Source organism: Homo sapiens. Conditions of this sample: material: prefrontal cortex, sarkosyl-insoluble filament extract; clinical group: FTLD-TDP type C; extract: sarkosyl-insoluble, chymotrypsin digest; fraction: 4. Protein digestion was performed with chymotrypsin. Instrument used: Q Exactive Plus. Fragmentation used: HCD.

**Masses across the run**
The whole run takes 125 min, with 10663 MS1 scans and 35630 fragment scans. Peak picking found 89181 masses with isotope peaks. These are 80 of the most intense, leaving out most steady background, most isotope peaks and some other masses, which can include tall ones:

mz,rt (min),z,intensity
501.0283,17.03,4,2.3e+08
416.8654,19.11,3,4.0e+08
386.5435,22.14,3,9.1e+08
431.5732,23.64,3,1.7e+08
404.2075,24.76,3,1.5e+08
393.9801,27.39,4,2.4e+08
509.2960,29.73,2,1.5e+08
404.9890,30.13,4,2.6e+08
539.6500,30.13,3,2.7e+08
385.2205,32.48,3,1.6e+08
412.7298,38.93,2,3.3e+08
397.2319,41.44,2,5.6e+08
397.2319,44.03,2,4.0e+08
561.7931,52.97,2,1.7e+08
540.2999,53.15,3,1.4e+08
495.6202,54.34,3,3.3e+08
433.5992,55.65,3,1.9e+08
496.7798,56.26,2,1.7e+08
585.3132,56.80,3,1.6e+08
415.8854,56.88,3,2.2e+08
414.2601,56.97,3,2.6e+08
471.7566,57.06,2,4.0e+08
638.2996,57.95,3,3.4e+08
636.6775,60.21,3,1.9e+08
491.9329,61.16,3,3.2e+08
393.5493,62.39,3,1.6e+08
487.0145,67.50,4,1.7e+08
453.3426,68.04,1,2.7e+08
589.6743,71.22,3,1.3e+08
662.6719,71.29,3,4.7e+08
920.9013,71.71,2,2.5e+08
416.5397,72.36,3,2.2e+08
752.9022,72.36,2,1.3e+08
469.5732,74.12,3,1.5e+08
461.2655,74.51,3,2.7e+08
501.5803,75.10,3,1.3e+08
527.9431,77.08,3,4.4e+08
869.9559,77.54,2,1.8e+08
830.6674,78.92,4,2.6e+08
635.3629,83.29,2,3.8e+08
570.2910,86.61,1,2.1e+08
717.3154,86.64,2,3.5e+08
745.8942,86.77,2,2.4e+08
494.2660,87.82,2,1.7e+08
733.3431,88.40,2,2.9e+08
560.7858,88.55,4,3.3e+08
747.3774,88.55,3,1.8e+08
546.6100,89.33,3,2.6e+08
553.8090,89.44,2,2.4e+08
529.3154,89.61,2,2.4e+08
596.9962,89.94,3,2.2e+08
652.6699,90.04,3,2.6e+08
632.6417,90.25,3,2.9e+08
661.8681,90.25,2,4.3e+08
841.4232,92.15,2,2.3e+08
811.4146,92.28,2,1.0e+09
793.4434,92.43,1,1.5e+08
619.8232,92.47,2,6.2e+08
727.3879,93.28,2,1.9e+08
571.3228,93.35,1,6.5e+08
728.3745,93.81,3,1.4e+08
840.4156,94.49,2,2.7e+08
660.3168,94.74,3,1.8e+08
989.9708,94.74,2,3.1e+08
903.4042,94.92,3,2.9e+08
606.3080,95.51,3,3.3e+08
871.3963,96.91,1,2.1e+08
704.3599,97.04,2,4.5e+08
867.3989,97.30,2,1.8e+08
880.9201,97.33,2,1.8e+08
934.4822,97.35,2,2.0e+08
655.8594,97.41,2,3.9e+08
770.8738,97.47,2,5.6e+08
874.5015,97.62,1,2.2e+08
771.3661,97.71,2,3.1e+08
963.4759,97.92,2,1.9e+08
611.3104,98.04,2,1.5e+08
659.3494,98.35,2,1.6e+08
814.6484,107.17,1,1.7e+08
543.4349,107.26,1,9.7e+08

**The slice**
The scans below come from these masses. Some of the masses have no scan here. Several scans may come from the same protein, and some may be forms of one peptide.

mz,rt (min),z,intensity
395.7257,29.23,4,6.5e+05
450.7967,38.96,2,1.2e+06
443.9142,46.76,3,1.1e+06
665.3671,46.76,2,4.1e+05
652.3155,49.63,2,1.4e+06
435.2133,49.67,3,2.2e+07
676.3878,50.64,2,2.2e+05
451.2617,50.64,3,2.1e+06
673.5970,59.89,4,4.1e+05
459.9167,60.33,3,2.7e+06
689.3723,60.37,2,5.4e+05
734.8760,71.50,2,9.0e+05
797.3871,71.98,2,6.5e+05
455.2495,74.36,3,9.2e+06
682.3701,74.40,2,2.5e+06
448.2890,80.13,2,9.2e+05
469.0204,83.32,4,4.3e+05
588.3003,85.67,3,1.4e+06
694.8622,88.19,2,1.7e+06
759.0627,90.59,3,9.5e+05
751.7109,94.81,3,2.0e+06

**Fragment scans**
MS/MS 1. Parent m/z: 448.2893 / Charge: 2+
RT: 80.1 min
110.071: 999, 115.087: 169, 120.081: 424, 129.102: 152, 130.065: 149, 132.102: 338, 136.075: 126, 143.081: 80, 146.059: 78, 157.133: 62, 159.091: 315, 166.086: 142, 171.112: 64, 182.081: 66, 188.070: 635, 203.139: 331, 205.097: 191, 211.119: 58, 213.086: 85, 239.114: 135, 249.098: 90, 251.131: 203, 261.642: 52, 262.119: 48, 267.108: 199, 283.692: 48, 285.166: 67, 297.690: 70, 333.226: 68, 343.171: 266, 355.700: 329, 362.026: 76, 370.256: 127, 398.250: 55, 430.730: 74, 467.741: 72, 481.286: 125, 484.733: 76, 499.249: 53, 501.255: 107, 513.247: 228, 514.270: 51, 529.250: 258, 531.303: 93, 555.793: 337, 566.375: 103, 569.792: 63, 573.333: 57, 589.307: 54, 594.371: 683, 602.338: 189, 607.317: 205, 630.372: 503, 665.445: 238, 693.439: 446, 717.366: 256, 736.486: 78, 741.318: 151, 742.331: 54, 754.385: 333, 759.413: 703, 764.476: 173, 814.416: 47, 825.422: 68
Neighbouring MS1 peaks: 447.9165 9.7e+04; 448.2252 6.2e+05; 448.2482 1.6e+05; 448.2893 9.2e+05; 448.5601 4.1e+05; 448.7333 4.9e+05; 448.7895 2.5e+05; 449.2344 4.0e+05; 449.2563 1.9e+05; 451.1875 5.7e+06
Possible peptides:
- GRAPVLVAL (near certain)
Protein: Protein tyrosine phosphatase type IVA 1 (PTP4A1, Q93096) (or a close relative)
Peaks accounted for:
110.071: 999 <?>, 115.087: 169 <?>, 120.081: 424 <?>, 129.102: 152 <?>, 130.065: 149 <?>, 132.102: 338 <y1>, 136.075: 126 <?>, 143.081: 80 <?>, 146.059: 78 <?>, 157.133: 62 <?>, 159.091: 315 <?>, 166.086: 142 <?>, 171.112: 64 <?>, 182.081: 66 <?>, 188.070: 635 <?>, 203.139: 331 <y2>, 205.097: 191 <?>, 211.119: 58 <?>, 213.086: 85 <?>, 239.114: 135 <?>, 249.098: 90 <?>, 251.131: 203 <?>, 261.642: 52 <?>, 262.119: 48 <?>, 267.108: 199 <?>, 283.692: 48 <?>, 285.166: 67 <b3>, 297.690: 70 <b6²⁺>, 333.226: 68 <?>, 343.171: 266 <?>, 355.700: 329 <?>, 362.026: 76 <?>, 370.256: 127 <?>, 398.250: 55 <?>, 430.730: 74 <?>, 467.741: 72 <?>, 481.286: 125 <b5>, 484.733: 76 <?>, 499.249: 53 <?>, 501.255: 107 <?>, 513.247: 228 <?>, 514.270: 51 <?>, 529.250: 258 <?>, 531.303: 93 <?>, 555.793: 337 <?>, 566.375: 103 <a6>, 569.792: 63 <?>, 573.333: 57 <?>, 589.307: 54 <?>, 594.371: 683 <b6>, 602.338: 189 <?>, 607.317: 205 <?>, 630.372: 503 <?>, 665.445: 238 <a7>, 693.439: 446 <b7>, 717.366: 256 <?>, 736.486: 78 <a8>, 741.318: 151 <?>, 742.331: 54 <?>, 754.385: 333 <?>, 759.413: 703 <?>, 764.476: 173 <b8>, 814.416: 47 <?>, 825.422: 68 <?>

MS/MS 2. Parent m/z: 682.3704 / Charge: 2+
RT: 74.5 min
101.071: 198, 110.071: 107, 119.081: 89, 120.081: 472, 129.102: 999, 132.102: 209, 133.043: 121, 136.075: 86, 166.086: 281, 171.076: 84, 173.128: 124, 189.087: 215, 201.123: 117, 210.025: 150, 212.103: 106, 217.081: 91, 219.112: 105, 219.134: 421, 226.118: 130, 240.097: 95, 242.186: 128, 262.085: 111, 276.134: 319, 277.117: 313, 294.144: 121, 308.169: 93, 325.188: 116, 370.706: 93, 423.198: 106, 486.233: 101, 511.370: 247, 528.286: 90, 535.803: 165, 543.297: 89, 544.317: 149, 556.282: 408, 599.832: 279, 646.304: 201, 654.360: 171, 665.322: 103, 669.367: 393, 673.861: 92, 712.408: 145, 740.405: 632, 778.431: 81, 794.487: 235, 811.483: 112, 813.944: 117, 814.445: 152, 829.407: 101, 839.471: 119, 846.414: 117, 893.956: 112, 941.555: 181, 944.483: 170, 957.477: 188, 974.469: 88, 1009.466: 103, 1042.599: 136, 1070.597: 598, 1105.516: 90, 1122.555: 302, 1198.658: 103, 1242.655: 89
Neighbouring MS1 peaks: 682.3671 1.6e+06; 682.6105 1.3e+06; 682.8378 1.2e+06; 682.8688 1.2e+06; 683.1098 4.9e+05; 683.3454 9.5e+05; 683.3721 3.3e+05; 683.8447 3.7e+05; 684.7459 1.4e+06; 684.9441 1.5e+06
Possible peptides:
- IKIRPGEFEQF (near certain)
Protein: Band 4.1-like protein 3 (EPB41L3, Q9Y2J2)
Peaks accounted for:
101.071: 198 <imm Q>, 110.071: 107 <?>, 119.081: 89 <?>, 120.081: 472 <imm F>, 129.102: 999 <?>, 132.102: 209 <?>, 133.043: 121 <?>, 136.075: 86 <?>, 166.086: 281 <y1>, 171.076: 84 <?>, 173.128: 124 <?>, 189.087: 215 <?>, 201.123: 117 <?>, 210.025: 150 <?>, 212.103: 106 <?>, 217.081: 91 <?>, 219.112: 105 <?>, 219.134: 421 <?>, 226.118: 130 <?>, 240.097: 95 <?>, 242.186: 128 <b2>, 262.085: 111 <?>, 276.134: 319 <y2-H2O>, 277.117: 313 <y2-NH3>, 294.144: 121 <y2>, 308.169: 93 <?>, 325.188: 116 <?>, 370.706: 93 <?>, 423.198: 106 <?>, 486.233: 101 <?>, 511.370: 247 <b4>, 528.286: 90 <?>, 535.803: 165 <b9²⁺>, 543.297: 89 <?>, 544.317: 149 <?>, 556.282: 408 <?>, 599.832: 279 <b10²⁺>, 646.304: 201 <?>, 654.360: 171 <?>, 665.322: 103 <?>, 669.367: 393 <?>, 673.861: 92 <precursor-NH3²⁺>, 712.408: 145 <?>, 740.405: 632 <?>, 778.431: 81 <?>, 794.487: 235 <b7>, 811.483: 112 <?>, 813.944: 117 <?>, 814.445: 152 <?>, 829.407: 101 <?>, 839.471: 119 <?>, 846.414: 117 <?>, 893.956: 112 <?>, 941.555: 181 <b8>, 944.483: 170 <?>, 957.477: 188 <?>, 974.469: 88 <?>, 1009.466: 103 <y8>, 1042.599: 136 <a9>, 1070.597: 598 <b9>, 1105.516: 90 <?>, 1122.555: 302 <y9>, 1198.658: 103 <b10>, 1242.655: 89 <?>

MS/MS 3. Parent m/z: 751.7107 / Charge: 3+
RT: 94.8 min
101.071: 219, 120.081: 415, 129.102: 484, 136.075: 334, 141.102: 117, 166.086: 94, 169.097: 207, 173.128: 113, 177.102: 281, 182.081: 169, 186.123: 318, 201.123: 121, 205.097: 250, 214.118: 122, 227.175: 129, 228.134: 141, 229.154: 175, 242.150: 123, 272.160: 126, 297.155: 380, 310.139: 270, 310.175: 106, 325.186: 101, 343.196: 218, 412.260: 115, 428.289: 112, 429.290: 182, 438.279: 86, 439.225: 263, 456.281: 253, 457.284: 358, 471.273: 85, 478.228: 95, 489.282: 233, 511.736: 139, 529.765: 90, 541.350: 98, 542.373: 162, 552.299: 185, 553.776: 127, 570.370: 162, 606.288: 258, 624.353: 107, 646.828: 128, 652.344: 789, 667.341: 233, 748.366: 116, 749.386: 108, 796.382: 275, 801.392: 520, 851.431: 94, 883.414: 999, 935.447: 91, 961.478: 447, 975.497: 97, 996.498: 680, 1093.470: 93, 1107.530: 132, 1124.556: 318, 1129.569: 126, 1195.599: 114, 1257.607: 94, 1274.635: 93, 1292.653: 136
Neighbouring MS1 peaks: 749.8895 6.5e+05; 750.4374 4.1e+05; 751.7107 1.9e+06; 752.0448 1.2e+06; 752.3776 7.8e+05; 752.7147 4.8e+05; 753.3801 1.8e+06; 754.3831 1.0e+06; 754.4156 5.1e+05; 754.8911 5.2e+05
Possible peptides:
- NVKFYPPDPAQLSEDITRY (near certain)
Protein: Band 4.1-like protein 3 (EPB41L3, Q9Y2J2)
Peaks accounted for:
101.071: 219 <imm Q>, 120.081: 415 <imm F>, 129.102: 484 <?>, 136.075: 334 <imm Y>, 141.102: 117 <internal-PA-CO>, 166.086: 94 <?>, 169.097: 207 <internal-PA>, 173.128: 113 <internal-LS-CO>, 177.102: 281 <?>, 182.081: 169 <y1>, 186.123: 318 <a2>, 201.123: 121 <internal-LS>, 205.097: 250 <?>, 214.118: 122 <b2>, 227.175: 129 <?>, 228.134: 141 <?>, 229.154: 175 <?>, 242.150: 123 <internal-QL>, 272.160: 126 <?>, 297.155: 380 <internal-PAQ>, 310.139: 270 <internal-PPD>, 310.175: 106 <?>, 325.186: 101 <b3-NH3>, 343.196: 218 <?>, 412.260: 115 <?>, 428.289: 112 <?>, 429.290: 182 <?>, 438.279: 86 <?>, 439.225: 263 <y3>, 456.281: 253 <?>, 457.284: 358 <?>, 471.273: 85 <b4-H2O>, 478.228: 95 <internal-PPDPA>, 489.282: 233 <b4>, 511.736: 139 <?>, 529.765: 90 <b9²⁺>, 541.350: 98 <?>, 542.373: 162 <?>, 552.299: 185 <?>, 553.776: 127 <y9-H2O²⁺>, 570.370: 162 <?>, 606.288: 258 <internal-PPDPAQ>, 624.353: 107 <a5>, 646.828: 128 <y11²⁺>, 652.344: 789 <b5>, 667.341: 233 <y5>, 748.366: 116 <?>, 749.386: 108 <?>, 796.382: 275 <y6>, 801.392: 520 <y14²⁺>, 851.431: 94 <?>, 883.414: 999 <y7>, 935.447: 91 <?>, 961.478: 447 <b8>, 975.497: 97 <?>, 996.498: 680 <y8>, 1093.470: 93 <?>, 1107.530: 132 <y9-NH3>, 1124.556: 318 <y9>, 1129.569: 126 <b10>, 1195.599: 114 <y10>, 1257.607: 94 <?>, 1274.635: 93 <y11-H2O>, 1292.653: 136 <y11>

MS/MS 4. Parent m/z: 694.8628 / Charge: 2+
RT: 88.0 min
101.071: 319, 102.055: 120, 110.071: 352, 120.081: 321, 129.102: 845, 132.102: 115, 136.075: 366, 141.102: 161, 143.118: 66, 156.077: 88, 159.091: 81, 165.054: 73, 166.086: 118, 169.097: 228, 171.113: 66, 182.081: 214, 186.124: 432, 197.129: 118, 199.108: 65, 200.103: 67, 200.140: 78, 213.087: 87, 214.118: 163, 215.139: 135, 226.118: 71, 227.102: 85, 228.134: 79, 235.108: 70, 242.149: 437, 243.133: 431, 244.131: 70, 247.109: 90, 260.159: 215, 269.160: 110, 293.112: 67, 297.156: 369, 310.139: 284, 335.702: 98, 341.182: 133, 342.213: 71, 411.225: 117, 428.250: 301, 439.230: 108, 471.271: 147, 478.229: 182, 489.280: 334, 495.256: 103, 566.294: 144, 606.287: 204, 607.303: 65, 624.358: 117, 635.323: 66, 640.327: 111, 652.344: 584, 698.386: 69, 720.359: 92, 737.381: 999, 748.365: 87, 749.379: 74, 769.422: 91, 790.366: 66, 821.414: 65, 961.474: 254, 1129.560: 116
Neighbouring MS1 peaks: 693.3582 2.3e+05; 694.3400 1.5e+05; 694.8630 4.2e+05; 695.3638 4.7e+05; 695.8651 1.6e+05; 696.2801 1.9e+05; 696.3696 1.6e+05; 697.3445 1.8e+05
Against scan 3, the neutral mass is about 864.40 Da lighter. Shared peaks include that scan's b2, b4, b5, b8 and b10. Moved by the same mass: that scan's y8 to 132.10 (y1 here), y9 to 260.16 (y2 here), y11 to 428.25 (y4 here).
Possible peptides:
- NVKFYPPDPAQL (near certain)
Protein: Band 4.1-like protein 3 (EPB41L3, Q9Y2J2) (or a close relative)
Peaks accounted for:
101.071: 319 <imm Q>, 102.055: 120 <?>, 110.071: 352 <?>, 120.081: 321 <imm F>, 129.102: 845 <?>, 132.102: 115 <y1>, 136.075: 366 <imm Y>, 141.102: 161 <internal-PA-CO>, 143.118: 66 <?>, 156.077: 88 <?>, 159.091: 81 <?>, 165.054: 73 <?>, 166.086: 118 <?>, 169.097: 228 <internal-PA>, 171.113: 66 <?>, 182.081: 214 <?>, 186.124: 432 <a2>, 197.129: 118 <?>, 199.108: 65 <?>, 200.103: 67 <internal-AQ>, 200.140: 78 <?>, 213.087: 87 <internal-PD>, 214.118: 163 <b2>, 215.139: 135 <?>, 226.118: 71 <?>, 227.102: 85 <?>, 228.134: 79 <?>, 235.108: 70 <?>, 242.149: 437 <y2-H2O>, 243.133: 431 <y2-NH3>, 244.131: 70 <?>, 247.109: 90 <?>, 260.159: 215 <y2>, 269.160: 110 <?>, 293.112: 67 <?>, 297.156: 369 <internal-PAQ>, 310.139: 284 <internal-PPD>, 335.702: 98 <?>, 341.182: 133 <?>, 342.213: 71 <b3>, 411.225: 117 <y4-NH3>, 428.250: 301 <y4>, 439.230: 108 <internal-KFY>, 471.271: 147 <b4-H2O>, 478.229: 182 <internal-PPDPA>, 489.280: 334 <b4>, 495.256: 103 <?>, 566.294: 144 <?>, 606.287: 204 <internal-PPDPAQ>, 607.303: 65 <?>, 624.358: 117 <?>, 635.323: 66 <b5-NH3>, 640.327: 111 <y6>, 652.344: 584 <b5>, 698.386: 69 <?>, 720.359: 92 <y7-NH3>, 737.381: 999 <y7>, 748.365: 87 <?>, 749.379: 74 <?>, 769.422: 91 <?>, 790.366: 66 <?>, 821.414: 65 <?>, 961.474: 254 <b8>, 1129.560: 116 <b10>

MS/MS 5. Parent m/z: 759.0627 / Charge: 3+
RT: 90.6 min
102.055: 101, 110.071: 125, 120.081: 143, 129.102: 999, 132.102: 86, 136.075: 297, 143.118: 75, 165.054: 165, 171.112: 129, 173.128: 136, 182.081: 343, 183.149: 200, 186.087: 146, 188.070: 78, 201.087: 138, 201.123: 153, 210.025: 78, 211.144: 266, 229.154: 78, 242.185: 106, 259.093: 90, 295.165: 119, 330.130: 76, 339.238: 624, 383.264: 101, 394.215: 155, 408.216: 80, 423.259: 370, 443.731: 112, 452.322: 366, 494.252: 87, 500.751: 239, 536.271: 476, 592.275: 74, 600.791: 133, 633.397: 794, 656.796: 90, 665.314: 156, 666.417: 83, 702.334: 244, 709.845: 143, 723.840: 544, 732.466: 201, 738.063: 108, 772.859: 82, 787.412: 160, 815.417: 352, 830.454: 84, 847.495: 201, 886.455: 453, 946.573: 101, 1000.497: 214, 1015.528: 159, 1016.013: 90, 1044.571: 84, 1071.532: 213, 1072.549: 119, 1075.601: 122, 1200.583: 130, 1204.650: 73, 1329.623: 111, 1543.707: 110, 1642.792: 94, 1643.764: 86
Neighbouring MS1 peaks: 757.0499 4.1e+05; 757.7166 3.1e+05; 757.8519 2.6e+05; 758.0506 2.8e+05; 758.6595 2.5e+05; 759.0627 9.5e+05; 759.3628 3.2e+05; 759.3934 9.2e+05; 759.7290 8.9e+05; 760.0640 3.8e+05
Possible peptides:
- VAARGSC[Carbamidomethyl]IANAEEVDVPIKLY (near certain)
Protein: Ephrin type-B receptor 2 (EPHB2, P29323)
Peaks accounted for:
102.055: 101 <imm E>, 110.071: 125 <?>, 120.081: 143 <?>, 129.102: 999 <?>, 132.102: 86 <?>, 136.075: 297 <imm Y>, 143.118: 75 <a2>, 165.054: 165 <?>, 171.112: 129 <b2>, 173.128: 136 <?>, 182.081: 343 <y1>, 183.149: 200 <internal-PI-CO>, 186.087: 146 <internal-AN>, 188.070: 78 <?>, 201.087: 138 <internal-AE>, 201.123: 153 <?>, 210.025: 78 <?>, 211.144: 266 <internal-PI>, 229.154: 78 <?>, 242.185: 106 <internal-IK>, 259.093: 90 <internal-EE>, 295.165: 119 <y2>, 330.130: 76 <internal-AEE>, 339.238: 624 <internal-PIK>, 383.264: 101 <?>, 394.215: 155 <?>, 408.216: 80 <b8²⁺>, 423.259: 370 <y3>, 443.731: 112 <b9²⁺>, 452.322: 366 <internal-PIKL>, 494.252: 87 <?>, 500.751: 239 <b10²⁺>, 536.271: 476 <b11²⁺>, 592.275: 74 <b12-NH3²⁺>, 600.791: 133 <b12²⁺>, 633.397: 794 <y5>, 656.796: 90 <b13-NH3²⁺>, 665.314: 156 <b13²⁺>, 666.417: 83 <?>, 702.334: 244 <b7>, 709.845: 143 <?>, 723.840: 544 <?>, 732.466: 201 <y6>, 738.063: 108 <?>, 772.859: 82 <?>, 787.412: 160 <?>, 815.417: 352 <b8>, 830.454: 84 <?>, 847.495: 201 <y7>, 886.455: 453 <b9>, 946.573: 101 <?>, 1000.497: 214 <b10>, 1015.528: 159 <?>, 1016.013: 90 <?>, 1044.571: 84 <?>, 1071.532: 213 <b11>, 1072.549: 119 <?>, 1075.601: 122 <y9>, 1200.583: 130 <b12>, 1204.650: 73 <y10>, 1329.623: 111 <b13>, 1543.707: 110 <b15>, 1642.792: 94 <b16>, 1643.764: 86 <?>

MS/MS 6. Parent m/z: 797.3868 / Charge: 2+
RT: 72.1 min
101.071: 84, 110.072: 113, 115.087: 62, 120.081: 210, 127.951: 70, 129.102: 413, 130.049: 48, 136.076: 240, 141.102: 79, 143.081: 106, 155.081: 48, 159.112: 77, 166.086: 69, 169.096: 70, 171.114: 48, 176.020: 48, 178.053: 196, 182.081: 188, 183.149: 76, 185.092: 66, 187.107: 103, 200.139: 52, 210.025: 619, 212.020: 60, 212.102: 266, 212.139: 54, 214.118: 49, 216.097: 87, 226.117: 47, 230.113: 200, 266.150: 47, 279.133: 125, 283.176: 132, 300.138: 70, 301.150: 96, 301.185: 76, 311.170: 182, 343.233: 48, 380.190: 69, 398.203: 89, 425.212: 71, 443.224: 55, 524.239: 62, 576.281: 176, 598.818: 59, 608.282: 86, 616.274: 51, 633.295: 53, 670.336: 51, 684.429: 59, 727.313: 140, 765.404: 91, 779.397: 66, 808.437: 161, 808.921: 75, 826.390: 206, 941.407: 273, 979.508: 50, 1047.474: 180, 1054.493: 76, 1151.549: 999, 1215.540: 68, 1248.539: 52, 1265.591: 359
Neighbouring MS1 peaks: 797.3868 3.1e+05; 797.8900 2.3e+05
Possible peptides:
- AASVNPIDVNMRSGY (near certain)
Protein: NAD(P)H oxidoreductase RTN4IP1, mitochondrial (RTN4IP1, Q8WWV3)
Peaks accounted for:
101.071: 84 <?>, 110.072: 113 <?>, 115.087: 62 <a2>, 120.081: 210 <?>, 127.951: 70 <?>, 129.102: 413 <?>, 130.049: 48 <?>, 136.076: 240 <imm Y>, 141.102: 79 <?>, 143.081: 106 <b2>, 155.081: 48 <?>, 159.112: 77 <internal-SV-CO>, 166.086: 69 <?>, 169.096: 70 <internal-SV-H2O>, 171.114: 48 <?>, 176.020: 48 <?>, 178.053: 196 <?>, 182.081: 188 <y1>, 183.149: 76 <?>, 185.092: 66 <?>, 187.107: 103 <internal-SV>, 200.139: 52 <?>, 210.025: 619 <?>, 212.020: 60 <?>, 212.102: 266 <b3-H2O>, 212.139: 54 <?>, 214.118: 49 <internal-VN>, 216.097: 87 <?>, 226.117: 47 <?>, 230.113: 200 <b3>, 266.150: 47 <?>, 279.133: 125 <?>, 283.176: 132 <?>, 300.138: 70 <?>, 301.150: 96 <internal-SVN>, 301.185: 76 <?>, 311.170: 182 <b4-H2O>, 343.233: 48 <?>, 380.190: 69 <?>, 398.203: 89 <internal-SVNP>, 425.212: 71 <b5-H2O>, 443.224: 55 <b5>, 524.239: 62 <?>, 576.281: 176 <y10²⁺>, 598.818: 59 <?>, 608.282: 86 <?>, 616.274: 51 <?>, 633.295: 53 <y11²⁺>, 670.336: 51 <?>, 684.429: 59 <?>, 727.313: 140 <y6>, 765.404: 91 <?>, 779.397: 66 <?>, 808.437: 161 <?>, 808.921: 75 <?>, 826.390: 206 <y7>, 941.407: 273 <y8>, 979.508: 50 <?>, 1047.474: 180 <?>, 1054.493: 76 <y9>, 1151.549: 999 <y10>, 1215.540: 68 <?>, 1248.539: 52 <?>, 1265.591: 359 <y11>

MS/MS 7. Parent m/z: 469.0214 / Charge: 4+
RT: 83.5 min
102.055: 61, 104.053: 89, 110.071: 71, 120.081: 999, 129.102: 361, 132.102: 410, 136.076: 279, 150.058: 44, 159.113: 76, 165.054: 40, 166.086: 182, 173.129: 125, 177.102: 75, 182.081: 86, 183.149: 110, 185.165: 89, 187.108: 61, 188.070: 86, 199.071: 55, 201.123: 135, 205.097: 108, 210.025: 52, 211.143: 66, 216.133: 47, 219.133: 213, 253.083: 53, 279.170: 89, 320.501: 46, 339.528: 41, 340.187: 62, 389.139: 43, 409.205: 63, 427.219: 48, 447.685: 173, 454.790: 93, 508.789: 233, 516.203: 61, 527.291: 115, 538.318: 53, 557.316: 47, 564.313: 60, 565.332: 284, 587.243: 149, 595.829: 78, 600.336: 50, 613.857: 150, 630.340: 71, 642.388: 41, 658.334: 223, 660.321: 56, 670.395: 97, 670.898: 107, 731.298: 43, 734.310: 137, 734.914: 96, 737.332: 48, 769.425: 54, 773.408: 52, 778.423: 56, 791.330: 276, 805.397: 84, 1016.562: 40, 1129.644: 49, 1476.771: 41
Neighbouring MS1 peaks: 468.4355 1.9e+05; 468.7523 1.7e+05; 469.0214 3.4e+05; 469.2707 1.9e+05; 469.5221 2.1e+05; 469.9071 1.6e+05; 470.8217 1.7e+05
Possible peptides:
- SKKAKASTVDLPIESVSL (near certain)
Protein: Ryanodine receptor 2 (RYR2, Q92736)
Peaks accounted for:
102.055: 61 <imm E>, 104.053: 89 <?>, 110.071: 71 <?>, 120.081: 999 <?>, 129.102: 361 <?>, 132.102: 410 <y1>, 136.076: 279 <?>, 150.058: 44 <?>, 159.113: 76 <?>, 165.054: 40 <?>, 166.086: 182 <?>, 173.129: 125 <?>, 177.102: 75 <?>, 182.081: 86 <?>, 183.149: 110 <?>, 185.165: 89 <?>, 187.108: 61 <?>, 188.070: 86 <?>, 199.071: 55 <?>, 201.123: 135 <y2-H2O>, 205.097: 108 <?>, 210.025: 52 <?>, 211.143: 66 <?>, 216.133: 47 <b2>, 219.133: 213 <y2>, 253.083: 53 <?>, 279.170: 89 <?>, 320.501: 46 <?>, 339.528: 41 <b10³⁺>, 340.187: 62 <internal-PIE>, 389.139: 43 <?>, 409.205: 63 <?>, 427.219: 48 <internal-PIES>, 447.685: 173 <?>, 454.790: 93 <?>, 508.789: 233 <b10²⁺>, 516.203: 61 <?>, 527.291: 115 <?>, 538.318: 53 <?>, 557.316: 47 <?>, 564.313: 60 <?>, 565.332: 284 <b11²⁺>, 587.243: 149 <?>, 595.829: 78 <?>, 600.336: 50 <?>, 613.857: 150 <b12²⁺>, 630.340: 71 <?>, 642.388: 41 <?>, 658.334: 223 <?>, 660.321: 56 <?>, 670.395: 97 <b13²⁺>, 670.898: 107 <b13²⁺+i>, 731.298: 43 <?>, 734.310: 137 <?>, 734.914: 96 <b14²⁺>, 737.332: 48 <?>, 769.425: 54 <b15-H2O²⁺>, 773.408: 52 <?>, 778.423: 56 <b15²⁺>, 791.330: 276 <?>, 805.397: 84 <?>, 1016.562: 40 <b10>, 1129.644: 49 <b11>, 1476.771: 41 <?>

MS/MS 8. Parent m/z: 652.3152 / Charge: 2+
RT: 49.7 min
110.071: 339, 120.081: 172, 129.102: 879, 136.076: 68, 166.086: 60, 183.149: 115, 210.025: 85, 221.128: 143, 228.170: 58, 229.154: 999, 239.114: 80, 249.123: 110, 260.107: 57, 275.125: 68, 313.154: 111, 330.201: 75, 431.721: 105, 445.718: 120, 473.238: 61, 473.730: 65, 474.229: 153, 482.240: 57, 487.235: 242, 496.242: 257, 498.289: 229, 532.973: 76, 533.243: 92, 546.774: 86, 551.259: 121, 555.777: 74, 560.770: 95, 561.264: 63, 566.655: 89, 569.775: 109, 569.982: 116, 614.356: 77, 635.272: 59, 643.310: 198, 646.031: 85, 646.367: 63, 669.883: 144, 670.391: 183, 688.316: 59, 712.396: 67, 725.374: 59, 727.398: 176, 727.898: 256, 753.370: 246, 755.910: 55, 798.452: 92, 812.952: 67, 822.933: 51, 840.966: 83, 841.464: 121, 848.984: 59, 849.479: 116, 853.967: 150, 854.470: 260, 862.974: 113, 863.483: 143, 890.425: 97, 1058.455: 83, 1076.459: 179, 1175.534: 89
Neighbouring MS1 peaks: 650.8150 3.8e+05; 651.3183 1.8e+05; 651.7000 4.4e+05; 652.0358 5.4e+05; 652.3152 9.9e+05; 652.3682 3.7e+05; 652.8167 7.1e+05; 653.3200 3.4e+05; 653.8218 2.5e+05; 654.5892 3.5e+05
Possible peptides:
- KVC[Carbamidomethyl]VEHHTFF (near certain)
Protein: Band 4.1-like protein 3 (EPB41L3, Q9Y2J2) (or a close relative)
Peaks accounted for:
110.071: 339 <imm H>, 120.081: 172 <imm F>, 129.102: 879 <?>, 136.076: 68 <?>, 166.086: 60 <y1>, 183.149: 115 <?>, 210.025: 85 <?>, 221.128: 143 <?>, 228.170: 58 <b2>, 229.154: 999 <?>, 239.114: 80 <?>, 249.123: 110 <?>, 260.107: 57 <?>, 275.125: 68 <?>, 313.154: 111 <y2>, 330.201: 75 <?>, 431.721: 105 <?>, 445.718: 120 <b7²⁺>, 473.238: 61 <?>, 473.730: 65 <?>, 474.229: 153 <?>, 482.240: 57 <?>, 487.235: 242 <b8-H2O²⁺>, 496.242: 257 <b8²⁺>, 498.289: 229 <?>, 532.973: 76 <?>, 533.243: 92 <?>, 546.774: 86 <?>, 551.259: 121 <y4>, 555.777: 74 <?>, 560.770: 95 <b9-H2O²⁺>, 561.264: 63 <b9-NH3²⁺>, 566.655: 89 <?>, 569.775: 109 <b9²⁺>, 569.982: 116 <?>, 614.356: 77 <?>, 635.272: 59 <?>, 643.310: 198 <precursor-H2O²⁺>, 646.031: 85 <?>, 646.367: 63 <?>, 669.883: 144 <?>, 670.391: 183 <?>, 688.316: 59 <y5>, 712.396: 67 <?>, 725.374: 59 <a6>, 727.398: 176 <?>, 727.898: 256 <?>, 753.370: 246 <b6>, 755.910: 55 <?>, 798.452: 92 <?>, 812.952: 67 <?>, 822.933: 51 <?>, 840.966: 83 <?>, 841.464: 121 <?>, 848.984: 59 <?>, 849.479: 116 <?>, 853.967: 150 <?>, 854.470: 260 <?>, 862.974: 113 <?>, 863.483: 143 <?>, 890.425: 97 <b7>, 1058.455: 83 <y8-H2O>, 1076.459: 179 <y8>, 1175.534: 89 <y9>

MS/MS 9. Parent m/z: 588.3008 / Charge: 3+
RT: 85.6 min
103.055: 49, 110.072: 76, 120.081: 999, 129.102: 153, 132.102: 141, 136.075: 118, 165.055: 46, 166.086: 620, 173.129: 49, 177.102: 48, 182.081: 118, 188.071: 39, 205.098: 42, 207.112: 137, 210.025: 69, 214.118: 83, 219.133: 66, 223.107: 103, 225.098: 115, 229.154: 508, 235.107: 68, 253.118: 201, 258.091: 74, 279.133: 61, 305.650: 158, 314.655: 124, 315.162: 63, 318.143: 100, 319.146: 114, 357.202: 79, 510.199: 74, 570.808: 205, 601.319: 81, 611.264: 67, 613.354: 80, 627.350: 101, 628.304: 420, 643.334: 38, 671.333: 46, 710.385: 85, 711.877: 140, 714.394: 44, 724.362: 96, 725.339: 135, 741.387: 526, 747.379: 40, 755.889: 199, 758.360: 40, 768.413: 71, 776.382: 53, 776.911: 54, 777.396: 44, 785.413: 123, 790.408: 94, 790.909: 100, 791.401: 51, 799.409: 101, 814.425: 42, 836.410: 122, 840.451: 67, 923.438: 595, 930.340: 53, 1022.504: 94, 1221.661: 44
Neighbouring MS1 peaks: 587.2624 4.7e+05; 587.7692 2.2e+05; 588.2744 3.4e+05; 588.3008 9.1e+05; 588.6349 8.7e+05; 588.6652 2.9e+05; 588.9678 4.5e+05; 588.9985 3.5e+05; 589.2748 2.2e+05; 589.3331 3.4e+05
Possible peptides:
- QLRDDIVSGRLPC[Carbamidomethyl]SF (near certain)
Protein: Band 4.1-like protein 3 (EPB41L3, Q9Y2J2)
Peaks accounted for:
103.055: 49 <?>, 110.072: 76 <?>, 120.081: 999 <imm F>, 129.102: 153 <?>, 132.102: 141 <?>, 136.075: 118 <?>, 165.055: 46 <?>, 166.086: 620 <y1>, 173.129: 49 <?>, 177.102: 48 <?>, 182.081: 118 <?>, 188.071: 39 <?>, 205.098: 42 <?>, 207.112: 137 <?>, 210.025: 69 <?>, 214.118: 83 <?>, 219.133: 66 <?>, 223.107: 103 <?>, 225.098: 115 <?>, 229.154: 508 <?>, 235.107: 68 <y2-H2O>, 253.118: 201 <y2>, 258.091: 74 <internal-PC[Carbamidomethyl]>, 279.133: 61 <?>, 305.650: 158 <b5-H2O²⁺>, 314.655: 124 <b5²⁺>, 315.162: 63 <?>, 318.143: 100 <?>, 319.146: 114 <?>, 357.202: 79 <?>, 510.199: 74 <y4>, 570.808: 205 <b10²⁺>, 601.319: 81 <?>, 611.264: 67 <?>, 613.354: 80 <?>, 627.350: 101 <b11²⁺>, 628.304: 420 <b5>, 643.334: 38 <?>, 671.333: 46 <?>, 710.385: 85 <?>, 711.877: 140 <?>, 714.394: 44 <?>, 724.362: 96 <b6-NH3>, 725.339: 135 <?>, 741.387: 526 <b6>, 747.379: 40 <b13-NH3²⁺>, 755.889: 199 <b13²⁺>, 758.360: 40 <?>, 768.413: 71 <?>, 776.382: 53 <?>, 776.911: 54 <?>, 777.396: 44 <?>, 785.413: 123 <?>, 790.408: 94 <b14-H2O²⁺>, 790.909: 100 <b14-H2O²⁺+i>, 791.401: 51 <?>, 799.409: 101 <b14²⁺>, 814.425: 42 <?>, 836.410: 122 <y7>, 840.451: 67 <b7>, 923.438: 595 <y8>, 930.340: 53 <?>, 1022.504: 94 <y9>, 1221.661: 44 <?>

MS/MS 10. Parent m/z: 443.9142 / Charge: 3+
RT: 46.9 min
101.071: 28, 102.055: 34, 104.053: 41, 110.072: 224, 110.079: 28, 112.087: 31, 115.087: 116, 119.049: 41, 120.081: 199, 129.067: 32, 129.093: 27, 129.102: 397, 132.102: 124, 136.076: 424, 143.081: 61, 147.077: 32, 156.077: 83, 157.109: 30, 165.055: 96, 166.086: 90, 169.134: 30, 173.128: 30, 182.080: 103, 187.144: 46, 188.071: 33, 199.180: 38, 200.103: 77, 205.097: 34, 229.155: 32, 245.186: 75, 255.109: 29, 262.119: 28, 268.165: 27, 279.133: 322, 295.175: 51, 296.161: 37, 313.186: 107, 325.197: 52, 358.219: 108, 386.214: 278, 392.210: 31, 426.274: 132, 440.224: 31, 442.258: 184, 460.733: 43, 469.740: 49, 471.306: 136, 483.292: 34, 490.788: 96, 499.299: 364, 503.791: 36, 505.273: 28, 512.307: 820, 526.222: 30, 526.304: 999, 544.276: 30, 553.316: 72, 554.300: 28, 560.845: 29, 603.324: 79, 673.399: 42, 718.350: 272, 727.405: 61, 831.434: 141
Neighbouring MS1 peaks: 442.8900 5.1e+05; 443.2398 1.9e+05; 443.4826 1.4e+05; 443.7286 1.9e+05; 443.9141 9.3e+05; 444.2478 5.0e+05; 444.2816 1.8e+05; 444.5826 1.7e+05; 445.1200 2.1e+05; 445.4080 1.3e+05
Possible peptides:
- RASALIDRPAPY (near certain)
Protein: Band 4.1-like protein 3 (EPB41L3, Q9Y2J2)
Peaks accounted for:
101.071: 28 <?>, 102.055: 34 <?>, 104.053: 41 <?>, 110.072: 224 <?>, 110.079: 28 <?>, 112.087: 31 <imm R-NH3>, 115.087: 116 <?>, 119.049: 41 <?>, 120.081: 199 <?>, 129.067: 32 <?>, 129.093: 27 <?>, 129.102: 397 <?>, 132.102: 124 <?>, 136.076: 424 <imm Y>, 143.081: 61 <?>, 147.077: 32 <?>, 156.077: 83 <?>, 157.109: 30 <?>, 165.055: 96 <?>, 166.086: 90 <?>, 169.134: 30 <?>, 173.128: 30 <?>, 182.080: 103 <y1>, 187.144: 46 <?>, 188.071: 33 <?>, 199.180: 38 <?>, 200.103: 77 <?>, 205.097: 34 <?>, 229.155: 32 <?>, 245.186: 75 <?>, 255.109: 29 <?>, 262.119: 28 <?>, 268.165: 27 <?>, 279.133: 322 <y2>, 295.175: 51 <?>, 296.161: 37 <?>, 313.186: 107 <?>, 325.197: 52 <internal-RPA>, 358.219: 108 <a4>, 386.214: 278 <b4>, 392.210: 31 <?>, 426.274: 132 <?>, 440.224: 31 <internal-DRPA>, 442.258: 184 <b8²⁺>, 460.733: 43 <?>, 469.740: 49 <?>, 471.306: 136 <a5>, 483.292: 34 <?>, 490.788: 96 <b9²⁺>, 499.299: 364 <b5>, 503.791: 36 <?>, 505.273: 28 <?>, 512.307: 820 <?>, 526.222: 30 <?>, 526.304: 999 <b10²⁺>, 544.276: 30 <?>, 553.316: 72 <?>, 554.300: 28 <?>, 560.845: 29 <?>, 603.324: 79 <y5>, 673.399: 42 <?>, 718.350: 272 <y6>, 727.405: 61 <b7>, 831.434: 141 <y7>

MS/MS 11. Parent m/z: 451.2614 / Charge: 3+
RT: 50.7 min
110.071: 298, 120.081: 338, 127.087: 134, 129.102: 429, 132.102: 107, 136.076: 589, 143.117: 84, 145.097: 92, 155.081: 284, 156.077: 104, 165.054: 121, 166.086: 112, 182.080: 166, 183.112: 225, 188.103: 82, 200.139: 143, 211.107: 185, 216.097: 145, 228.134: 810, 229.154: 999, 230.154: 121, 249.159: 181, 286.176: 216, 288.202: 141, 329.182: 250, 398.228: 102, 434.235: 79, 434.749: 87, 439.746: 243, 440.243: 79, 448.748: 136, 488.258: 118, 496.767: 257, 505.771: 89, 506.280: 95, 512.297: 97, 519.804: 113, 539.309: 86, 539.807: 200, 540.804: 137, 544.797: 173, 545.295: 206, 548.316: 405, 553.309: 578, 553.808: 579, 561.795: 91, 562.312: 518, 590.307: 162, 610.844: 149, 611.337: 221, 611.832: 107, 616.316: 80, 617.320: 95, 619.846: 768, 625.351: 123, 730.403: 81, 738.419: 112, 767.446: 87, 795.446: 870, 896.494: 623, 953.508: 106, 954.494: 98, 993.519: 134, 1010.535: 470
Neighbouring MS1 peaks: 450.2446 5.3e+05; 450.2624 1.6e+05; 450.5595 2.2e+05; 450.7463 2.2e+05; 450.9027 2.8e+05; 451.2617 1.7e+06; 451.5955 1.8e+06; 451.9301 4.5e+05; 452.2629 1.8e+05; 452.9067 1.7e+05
Possible peptides:
- INTPRKEGGLGPL (near certain)
Protein: Peroxiredoxin-2 (PRDX2, P32119)
Peaks accounted for:
110.071: 298 <?>, 120.081: 338 <?>, 127.087: 134 <internal-GP-CO>, 129.102: 429 <?>, 132.102: 107 <y1>, 136.076: 589 <?>, 143.117: 84 <?>, 145.097: 92 <?>, 155.081: 284 <internal-GP>, 156.077: 104 <?>, 165.054: 121 <?>, 166.086: 112 <?>, 182.080: 166 <?>, 183.112: 225 <?>, 188.103: 82 <internal-NT-CO>, 200.139: 143 <a2>, 211.107: 185 <b2-NH3>, 216.097: 145 <internal-NT>, 228.134: 810 <b2>, 229.154: 999 <y2>, 230.154: 121 <?>, 249.159: 181 <?>, 286.176: 216 <y3>, 288.202: 141 <?>, 329.182: 250 <b3>, 398.228: 102 <?>, 434.235: 79 <?>, 434.749: 87 <?>, 439.746: 243 <b8-H2O²⁺>, 440.243: 79 <b8-NH3²⁺>, 448.748: 136 <b8²⁺>, 488.258: 118 <?>, 496.767: 257 <?>, 505.771: 89 <?>, 506.280: 95 <?>, 512.297: 97 <y10²⁺>, 519.804: 113 <?>, 539.309: 86 <?>, 539.807: 200 <?>, 540.804: 137 <?>, 544.797: 173 <?>, 545.295: 206 <?>, 548.316: 405 <?>, 553.309: 578 <b11-H2O²⁺>, 553.808: 579 <b11-NH3²⁺>, 561.795: 91 <?>, 562.312: 518 <b11²⁺>, 590.307: 162 <?>, 610.844: 149 <b12²⁺>, 611.337: 221 <y12-NH3²⁺>, 611.832: 107 <?>, 616.316: 80 <?>, 617.320: 95 <?>, 619.846: 768 <y12²⁺>, 625.351: 123 <?>, 730.403: 81 <?>, 738.419: 112 <?>, 767.446: 87 <?>, 795.446: 870 <?>, 896.494: 623 <b8>, 953.508: 106 <b9>, 954.494: 98 <?>, 993.519: 134 <?>, 1010.535: 470 <?>

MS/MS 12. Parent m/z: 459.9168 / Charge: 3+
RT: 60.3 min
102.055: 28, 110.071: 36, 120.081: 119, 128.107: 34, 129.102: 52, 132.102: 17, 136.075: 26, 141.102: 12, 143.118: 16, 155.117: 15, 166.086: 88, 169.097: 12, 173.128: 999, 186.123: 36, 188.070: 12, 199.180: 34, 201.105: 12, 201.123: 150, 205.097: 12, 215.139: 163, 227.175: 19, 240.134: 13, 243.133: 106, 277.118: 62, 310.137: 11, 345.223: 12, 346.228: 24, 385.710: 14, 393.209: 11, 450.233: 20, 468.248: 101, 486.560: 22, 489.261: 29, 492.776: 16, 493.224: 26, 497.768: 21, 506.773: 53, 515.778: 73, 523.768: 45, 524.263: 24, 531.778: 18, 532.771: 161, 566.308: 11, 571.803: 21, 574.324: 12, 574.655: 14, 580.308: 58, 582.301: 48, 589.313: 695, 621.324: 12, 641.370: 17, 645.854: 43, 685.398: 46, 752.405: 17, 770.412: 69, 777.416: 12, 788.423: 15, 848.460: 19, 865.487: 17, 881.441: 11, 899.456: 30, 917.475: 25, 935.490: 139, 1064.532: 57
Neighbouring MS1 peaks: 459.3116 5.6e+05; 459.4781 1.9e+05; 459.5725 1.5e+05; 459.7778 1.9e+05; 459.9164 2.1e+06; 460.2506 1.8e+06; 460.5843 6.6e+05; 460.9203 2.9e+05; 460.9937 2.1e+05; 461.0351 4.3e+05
Possible peptides:
- SLLESARKPTEF (near certain)
Protein: Band 4.1-like protein 3 (EPB41L3, Q9Y2J2)
Peaks accounted for:
102.055: 28 <imm E>, 110.071: 36 <?>, 120.081: 119 <imm F>, 128.107: 34 <?>, 129.102: 52 <?>, 132.102: 17 <?>, 136.075: 26 <?>, 141.102: 12 <?>, 143.118: 16 <?>, 155.117: 15 <?>, 166.086: 88 <y1>, 169.097: 12 <?>, 173.128: 999 <a2>, 186.123: 36 <?>, 188.070: 12 <?>, 199.180: 34 <internal-LL-CO>, 201.105: 12 <?>, 201.123: 150 <b2>, 205.097: 12 <?>, 215.139: 163 <internal-LE-CO>, 227.175: 19 <internal-LL>, 240.134: 13 <?>, 243.133: 106 <internal-LE>, 277.118: 62 <y2-H2O>, 310.137: 11 <?>, 345.223: 12 <?>, 346.228: 24 <?>, 385.710: 14 <?>, 393.209: 11 <y10³⁺>, 450.233: 20 <?>, 468.248: 101 <y8²⁺>, 486.560: 22 <?>, 489.261: 29 <?>, 492.776: 16 <?>, 493.224: 26 <y4>, 497.768: 21 <?>, 506.773: 53 <?>, 515.778: 73 <?>, 523.768: 45 <y9-H2O²⁺>, 524.263: 24 <y9-NH3²⁺>, 531.778: 18 <?>, 532.771: 161 <y9²⁺>, 566.308: 11 <?>, 571.803: 21 <?>, 574.324: 12 <?>, 574.655: 14 <?>, 580.308: 58 <y10-H2O²⁺>, 582.301: 48 <?>, 589.313: 695 <y10²⁺>, 621.324: 12 <y5>, 641.370: 17 <?>, 645.854: 43 <y11²⁺>, 685.398: 46 <?>, 752.405: 17 <?>, 770.412: 69 <?>, 777.416: 12 <y6>, 788.423: 15 <?>, 848.460: 19 <y7>, 865.487: 17 <?>, 881.441: 11 <?>, 899.456: 30 <?>, 917.475: 25 <y8-H2O>, 935.490: 139 <y8>, 1064.532: 57 <y9>

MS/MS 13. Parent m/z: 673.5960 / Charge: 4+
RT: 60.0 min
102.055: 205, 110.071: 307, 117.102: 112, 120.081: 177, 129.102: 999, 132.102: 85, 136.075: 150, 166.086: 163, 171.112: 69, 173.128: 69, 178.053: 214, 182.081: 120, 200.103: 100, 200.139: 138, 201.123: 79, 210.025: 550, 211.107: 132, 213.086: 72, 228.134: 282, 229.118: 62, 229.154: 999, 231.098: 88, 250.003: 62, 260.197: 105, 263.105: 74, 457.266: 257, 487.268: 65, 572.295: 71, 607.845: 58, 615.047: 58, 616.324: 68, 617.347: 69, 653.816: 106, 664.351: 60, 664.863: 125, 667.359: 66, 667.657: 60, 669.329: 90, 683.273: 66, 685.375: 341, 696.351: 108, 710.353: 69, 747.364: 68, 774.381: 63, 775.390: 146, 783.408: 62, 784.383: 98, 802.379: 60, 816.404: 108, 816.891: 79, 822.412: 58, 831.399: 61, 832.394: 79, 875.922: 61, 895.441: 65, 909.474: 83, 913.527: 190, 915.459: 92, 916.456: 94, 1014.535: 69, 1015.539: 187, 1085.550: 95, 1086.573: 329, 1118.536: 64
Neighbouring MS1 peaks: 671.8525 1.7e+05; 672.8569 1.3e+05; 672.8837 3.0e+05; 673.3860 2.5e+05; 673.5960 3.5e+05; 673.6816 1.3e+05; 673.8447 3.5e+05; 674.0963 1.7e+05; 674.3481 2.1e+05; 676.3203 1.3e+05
Possible peptides:
- VQKMETKTESSGIETEPTVHHLPL (very likely)
Protein: Band 4.1-like protein 3 (EPB41L3, Q9Y2J2)
Peaks accounted for:
102.055: 205 <imm E>, 110.071: 307 <imm H>, 117.102: 112 <?>, 120.081: 177 <?>, 129.102: 999 <?>, 132.102: 85 <y1>, 136.075: 150 <?>, 166.086: 163 <?>, 171.112: 69 <?>, 173.128: 69 <?>, 178.053: 214 <?>, 182.081: 120 <?>, 200.103: 100 <?>, 200.139: 138 <a2>, 201.123: 79 <?>, 210.025: 550 <?>, 211.107: 132 <b2-NH3>, 213.086: 72 <?>, 228.134: 282 <b2>, 229.118: 62 <?>, 229.154: 999 <y2>, 231.098: 88 <?>, 250.003: 62 <?>, 260.197: 105 <?>, 263.105: 74 <?>, 457.266: 257 <y8²⁺>, 487.268: 65 <b4>, 572.295: 71 <internal-PTVHH>, 607.845: 58 <?>, 615.047: 58 <?>, 616.324: 68 <?>, 617.347: 69 <?>, 653.816: 106 <b12²⁺>, 664.351: 60 <?>, 664.863: 125 <?>, 667.359: 66 <?>, 667.657: 60 <?>, 669.329: 90 <?>, 683.273: 66 <?>, 685.375: 341 <internal-PTVHHL>, 696.351: 108 <?>, 710.353: 69 <b13²⁺>, 747.364: 68 <?>, 774.381: 63 <?>, 775.390: 146 <?>, 783.408: 62 <?>, 784.383: 98 <?>, 802.379: 60 <?>, 816.404: 108 <b15-H2O²⁺>, 816.891: 79 <b15-NH3²⁺>, 822.412: 58 <?>, 831.399: 61 <?>, 832.394: 79 <?>, 875.922: 61 <?>, 895.441: 65 <?>, 909.474: 83 <?>, 913.527: 190 <y8>, 915.459: 92 <?>, 916.456: 94 <?>, 1014.535: 69 <?>, 1015.539: 187 <?>, 1085.550: 95 <?>, 1086.573: 329 <?>, 1118.536: 64 <?>

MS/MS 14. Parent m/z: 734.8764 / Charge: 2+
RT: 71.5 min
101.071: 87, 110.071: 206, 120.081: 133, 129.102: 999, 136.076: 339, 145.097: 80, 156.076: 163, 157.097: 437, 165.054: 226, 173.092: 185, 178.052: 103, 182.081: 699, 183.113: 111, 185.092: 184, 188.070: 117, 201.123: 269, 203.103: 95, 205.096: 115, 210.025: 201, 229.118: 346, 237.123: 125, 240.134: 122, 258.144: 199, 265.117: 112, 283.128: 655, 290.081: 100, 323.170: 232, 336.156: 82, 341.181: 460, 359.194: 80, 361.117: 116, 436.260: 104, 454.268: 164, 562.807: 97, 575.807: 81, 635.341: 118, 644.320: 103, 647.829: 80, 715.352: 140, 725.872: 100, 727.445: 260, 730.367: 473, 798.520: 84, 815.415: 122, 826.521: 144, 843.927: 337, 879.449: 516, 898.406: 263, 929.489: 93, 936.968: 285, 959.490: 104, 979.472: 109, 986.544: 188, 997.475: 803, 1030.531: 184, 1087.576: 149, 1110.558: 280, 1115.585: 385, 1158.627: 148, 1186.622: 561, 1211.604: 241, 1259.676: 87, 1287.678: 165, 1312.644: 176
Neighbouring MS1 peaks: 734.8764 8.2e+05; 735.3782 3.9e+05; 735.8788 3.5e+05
Possible peptides:
- GVTTIVRVC[Carbamidomethyl]EATY (near certain)
Protein: Protein tyrosine phosphatase type IVA 1 (PTP4A1, Q93096)
Peaks accounted for:
101.071: 87 <?>, 110.071: 206 <?>, 120.081: 133 <?>, 129.102: 999 <a2>, 136.076: 339 <imm Y>, 145.097: 80 <internal-AT-CO>, 156.076: 163 <?>, 157.097: 437 <b2>, 165.054: 226 <?>, 173.092: 185 <internal-AT>, 178.052: 103 <?>, 182.081: 699 <y1>, 183.113: 111 <internal-VT-H2O>, 185.092: 184 <internal-TT-H2O>, 188.070: 117 <?>, 201.123: 269 <internal-VT>, 203.103: 95 <internal-TT>, 205.096: 115 <?>, 210.025: 201 <?>, 229.118: 346 <?>, 237.123: 125 <?>, 240.134: 122 <b3-H2O>, 258.144: 199 <b3>, 265.117: 112 <y2-H2O>, 283.128: 655 <y2>, 290.081: 100 <internal-C[Carbamidomethyl]E>, 323.170: 232 <?>, 336.156: 82 <y3-H2O>, 341.181: 460 <b4-H2O>, 359.194: 80 <b4>, 361.117: 116 <internal-C[Carbamidomethyl]EA>, 436.260: 104 <?>, 454.268: 164 <b5-H2O>, 562.807: 97 <?>, 575.807: 81 <?>, 635.341: 118 <?>, 644.320: 103 <?>, 647.829: 80 <y11-H2O²⁺>, 715.352: 140 <?>, 725.872: 100 <precursor-H2O²⁺>, 727.445: 260 <b7>, 730.367: 473 <?>, 798.520: 84 <?>, 815.415: 122 <?>, 826.521: 144 <?>, 843.927: 337 <?>, 879.449: 516 <?>, 898.406: 263 <y7>, 929.489: 93 <?>, 936.968: 285 <?>, 959.490: 104 <?>, 979.472: 109 <y8-H2O>, 986.544: 188 <b9>, 997.475: 803 <y8>, 1030.531: 184 <?>, 1087.576: 149 <?>, 1110.558: 280 <y9>, 1115.585: 385 <b10>, 1158.627: 148 <a11>, 1186.622: 561 <b11>, 1211.604: 241 <y10>, 1259.676: 87 <a12>, 1287.678: 165 <b12>, 1312.644: 176 <y11>

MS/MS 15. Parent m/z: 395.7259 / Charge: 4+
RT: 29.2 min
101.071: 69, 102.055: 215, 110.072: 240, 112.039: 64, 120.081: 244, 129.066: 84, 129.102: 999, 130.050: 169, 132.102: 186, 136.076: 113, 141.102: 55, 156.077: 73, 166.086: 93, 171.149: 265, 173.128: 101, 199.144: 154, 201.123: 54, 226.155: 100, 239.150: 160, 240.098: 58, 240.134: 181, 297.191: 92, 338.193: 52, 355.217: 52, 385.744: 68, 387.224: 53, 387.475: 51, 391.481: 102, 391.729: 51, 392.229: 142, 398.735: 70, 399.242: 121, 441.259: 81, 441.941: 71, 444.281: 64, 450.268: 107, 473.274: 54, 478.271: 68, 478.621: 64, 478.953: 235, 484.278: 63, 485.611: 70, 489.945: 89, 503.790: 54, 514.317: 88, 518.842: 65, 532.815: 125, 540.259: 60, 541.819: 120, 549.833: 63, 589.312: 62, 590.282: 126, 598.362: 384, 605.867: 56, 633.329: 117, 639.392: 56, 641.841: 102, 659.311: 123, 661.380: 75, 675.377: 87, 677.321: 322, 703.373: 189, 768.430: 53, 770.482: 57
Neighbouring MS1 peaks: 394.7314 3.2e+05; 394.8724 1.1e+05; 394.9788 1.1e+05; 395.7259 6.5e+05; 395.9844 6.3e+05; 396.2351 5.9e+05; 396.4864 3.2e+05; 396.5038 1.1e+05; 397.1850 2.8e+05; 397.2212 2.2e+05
Possible peptides:
- VVVSGNEVSHKPKSL (very likely)
Protein: NAD(P)H oxidoreductase RTN4IP1, mitochondrial (RTN4IP1, Q8WWV3)
Peaks accounted for:
101.071: 69 <?>, 102.055: 215 <imm E>, 110.072: 240 <imm H>, 112.039: 64 <?>, 120.081: 244 <?>, 129.066: 84 <?>, 129.102: 999 <?>, 130.050: 169 <?>, 132.102: 186 <y1>, 136.076: 113 <?>, 141.102: 55 <?>, 156.077: 73 <?>, 166.086: 93 <?>, 171.149: 265 <a2>, 173.128: 101 <?>, 199.144: 154 <b2>, 201.123: 54 <y2-H2O>, 226.155: 100 <?>, 239.150: 160 <?>, 240.098: 58 <?>, 240.134: 181 <?>, 297.191: 92 <?>, 338.193: 52 <?>, 355.217: 52 <y6²⁺>, 385.744: 68 <?>, 387.224: 53 <?>, 387.475: 51 <?>, 391.481: 102 <?>, 391.729: 51 <?>, 392.229: 142 <?>, 398.735: 70 <y7²⁺>, 399.242: 121 <?>, 441.259: 81 <?>, 441.941: 71 <?>, 444.281: 64 <y4>, 450.268: 107 <?>, 473.274: 54 <?>, 478.271: 68 <?>, 478.621: 64 <?>, 478.953: 235 <?>, 484.278: 63 <?>, 485.611: 70 <?>, 489.945: 89 <?>, 503.790: 54 <y9-H2O²⁺>, 514.317: 88 <?>, 518.842: 65 <?>, 532.815: 125 <?>, 540.259: 60 <?>, 541.819: 120 <?>, 549.833: 63 <?>, 589.312: 62 <?>, 590.282: 126 <?>, 598.362: 384 <?>, 605.867: 56 <?>, 633.329: 117 <y12-NH3²⁺>, 639.392: 56 <?>, 641.841: 102 <y12²⁺>, 659.311: 123 <?>, 661.380: 75 <?>, 675.377: 87 <?>, 677.321: 322 <?>, 703.373: 189 <?>, 768.430: 53 <?>, 770.482: 57 <?>

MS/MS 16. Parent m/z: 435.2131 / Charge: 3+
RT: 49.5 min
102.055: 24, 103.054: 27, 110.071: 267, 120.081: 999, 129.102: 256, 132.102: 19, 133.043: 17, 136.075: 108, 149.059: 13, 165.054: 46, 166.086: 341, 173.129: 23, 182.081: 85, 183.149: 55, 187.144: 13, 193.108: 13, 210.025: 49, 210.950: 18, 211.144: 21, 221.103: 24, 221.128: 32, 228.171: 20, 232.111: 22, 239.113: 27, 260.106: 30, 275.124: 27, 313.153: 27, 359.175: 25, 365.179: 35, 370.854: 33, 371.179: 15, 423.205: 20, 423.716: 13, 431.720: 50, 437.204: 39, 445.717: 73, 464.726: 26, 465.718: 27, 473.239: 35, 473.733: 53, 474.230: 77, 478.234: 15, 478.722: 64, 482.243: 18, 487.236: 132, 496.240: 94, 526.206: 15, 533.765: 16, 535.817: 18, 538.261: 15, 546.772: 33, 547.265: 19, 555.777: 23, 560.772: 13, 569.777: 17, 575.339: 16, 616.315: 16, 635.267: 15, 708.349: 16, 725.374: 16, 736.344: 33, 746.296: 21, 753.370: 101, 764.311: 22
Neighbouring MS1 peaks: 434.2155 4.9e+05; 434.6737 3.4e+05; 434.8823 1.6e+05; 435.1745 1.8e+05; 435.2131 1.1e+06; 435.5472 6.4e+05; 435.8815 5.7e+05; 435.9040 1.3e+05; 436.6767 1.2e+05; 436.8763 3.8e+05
Same neutral mass as scan 8, at another charge and at about the same time. The peaks in common include scan 8's b2, b6, b7²⁺, b8²⁺, b9²⁺, y1 and y2.
Possible peptides:
- KVC[Carbamidomethyl]VEHHTFF (near certain)
Protein: Band 4.1-like protein 3 (EPB41L3, Q9Y2J2) (or a close relative)
Peaks accounted for:
102.055: 24 <imm E>, 103.054: 27 <?>, 110.071: 267 <imm H>, 120.081: 999 <imm F>, 129.102: 256 <?>, 132.102: 19 <?>, 133.043: 17 <imm C(cam)>, 136.075: 108 <?>, 149.059: 13 <?>, 165.054: 46 <?>, 166.086: 341 <y1>, 173.129: 23 <?>, 182.081: 85 <?>, 183.149: 55 <?>, 187.144: 13 <?>, 193.108: 13 <?>, 210.025: 49 <?>, 210.950: 18 <?>, 211.144: 21 <b2-NH3>, 221.103: 24 <internal-HT-H2O>, 221.128: 32 <?>, 228.171: 20 <b2>, 232.111: 22 <internal-VC[Carbamidomethyl]-CO>, 239.113: 27 <internal-HT>, 260.106: 30 <internal-VC[Carbamidomethyl]>, 275.124: 27 <internal-HH>, 313.153: 27 <y2>, 359.175: 25 <internal-VC[Carbamidomethyl]V>, 365.179: 35 <?>, 370.854: 33 <?>, 371.179: 15 <b3-NH3>, 423.205: 20 <?>, 423.716: 13 <?>, 431.720: 50 <?>, 437.204: 39 <b7-NH3²⁺>, 445.717: 73 <b7²⁺>, 464.726: 26 <?>, 465.718: 27 <?>, 473.239: 35 <?>, 473.733: 53 <?>, 474.230: 77 <?>, 478.234: 15 <?>, 478.722: 64 <?>, 482.243: 18 <?>, 487.236: 132 <b8-H2O²⁺>, 496.240: 94 <b8²⁺>, 526.206: 15 <internal-C[Carbamidomethyl]VEH>, 533.765: 16 <?>, 535.817: 18 <?>, 538.261: 15 <?>, 546.772: 33 <?>, 547.265: 19 <?>, 555.777: 23 <?>, 560.772: 13 <b9-H2O²⁺>, 569.777: 17 <b9²⁺>, 575.339: 16 <?>, 616.315: 16 <b5>, 635.267: 15 <?>, 708.349: 16 <?>, 725.374: 16 <a6>, 736.344: 33 <b6-NH3>, 746.296: 21 <?>, 753.370: 101 <b6>, 764.311: 22 <?>

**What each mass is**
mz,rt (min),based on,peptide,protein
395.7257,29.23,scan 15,VVVSGNEVSHKPKSL,RTN4IP1
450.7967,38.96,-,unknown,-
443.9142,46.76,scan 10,RASALIDRPAPY,EPB41L3
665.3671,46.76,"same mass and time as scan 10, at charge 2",RASALIDRPAPY,EPB41L3
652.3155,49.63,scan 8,KVC[Carbamidomethyl]VEHHTFF,EPB41L3 (or a close relative)
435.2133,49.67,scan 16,KVC[Carbamidomethyl]VEHHTFF,EPB41L3 (or a close relative)
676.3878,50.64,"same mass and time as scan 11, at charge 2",INTPRKEGGLGPL,PRDX2
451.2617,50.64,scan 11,INTPRKEGGLGPL,PRDX2
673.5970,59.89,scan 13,VQKMETKTESSGIETEPTVHHLPL,EPB41L3
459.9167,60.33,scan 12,SLLESARKPTEF,EPB41L3
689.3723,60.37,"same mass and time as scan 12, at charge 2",SLLESARKPTEF,EPB41L3
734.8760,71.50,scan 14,GVTTIVRVC[Carbamidomethyl]EATY,PTP4A1
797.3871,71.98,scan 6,AASVNPIDVNMRSGY,RTN4IP1
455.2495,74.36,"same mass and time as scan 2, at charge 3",IKIRPGEFEQF,EPB41L3
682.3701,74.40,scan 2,IKIRPGEFEQF,EPB41L3
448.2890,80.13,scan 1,GRAPVLVAL,PTP4A1 (or a close relative)
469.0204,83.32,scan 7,SKKAKASTVDLPIESVSL,RYR2
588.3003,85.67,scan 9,QLRDDIVSGRLPC[Carbamidomethyl]SF,EPB41L3
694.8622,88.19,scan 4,NVKFYPPDPAQL,EPB41L3 (or a close relative)
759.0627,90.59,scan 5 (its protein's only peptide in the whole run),VAARGSC[Carbamidomethyl]IANAEEVDVPIKLY,EPHB2 (rests on one peptide)
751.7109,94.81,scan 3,NVKFYPPDPAQLSEDITRY,EPB41L3

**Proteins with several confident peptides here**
- Scans 1 and 14: 2 peptides of Protein tyrosine phosphatase type IVA 1 (PTP4A1, Q93096). These scans cover residues 41-53 and 109-117 of its 173 residues. 1 of the peptides could also come from a close relative.
- Scans 2, 3, 4, 8, 9, 10, 12, 13 and 16: 8 peptides of Band 4.1-like protein 3 (EPB41L3, Q9Y2J2). These scans cover residues 185-203, 208-222, 349-359, 378-387, 418-429, 800-811 and 823-846 of its 1087 residues. 2 of the peptides could also come from a close relative.
- Scans 6 and 15: 2 peptides of NAD(P)H oxidoreductase RTN4IP1, mitochondrial (RTN4IP1, Q8WWV3). These scans cover residues 80-94 and 159-173 of its 396 residues.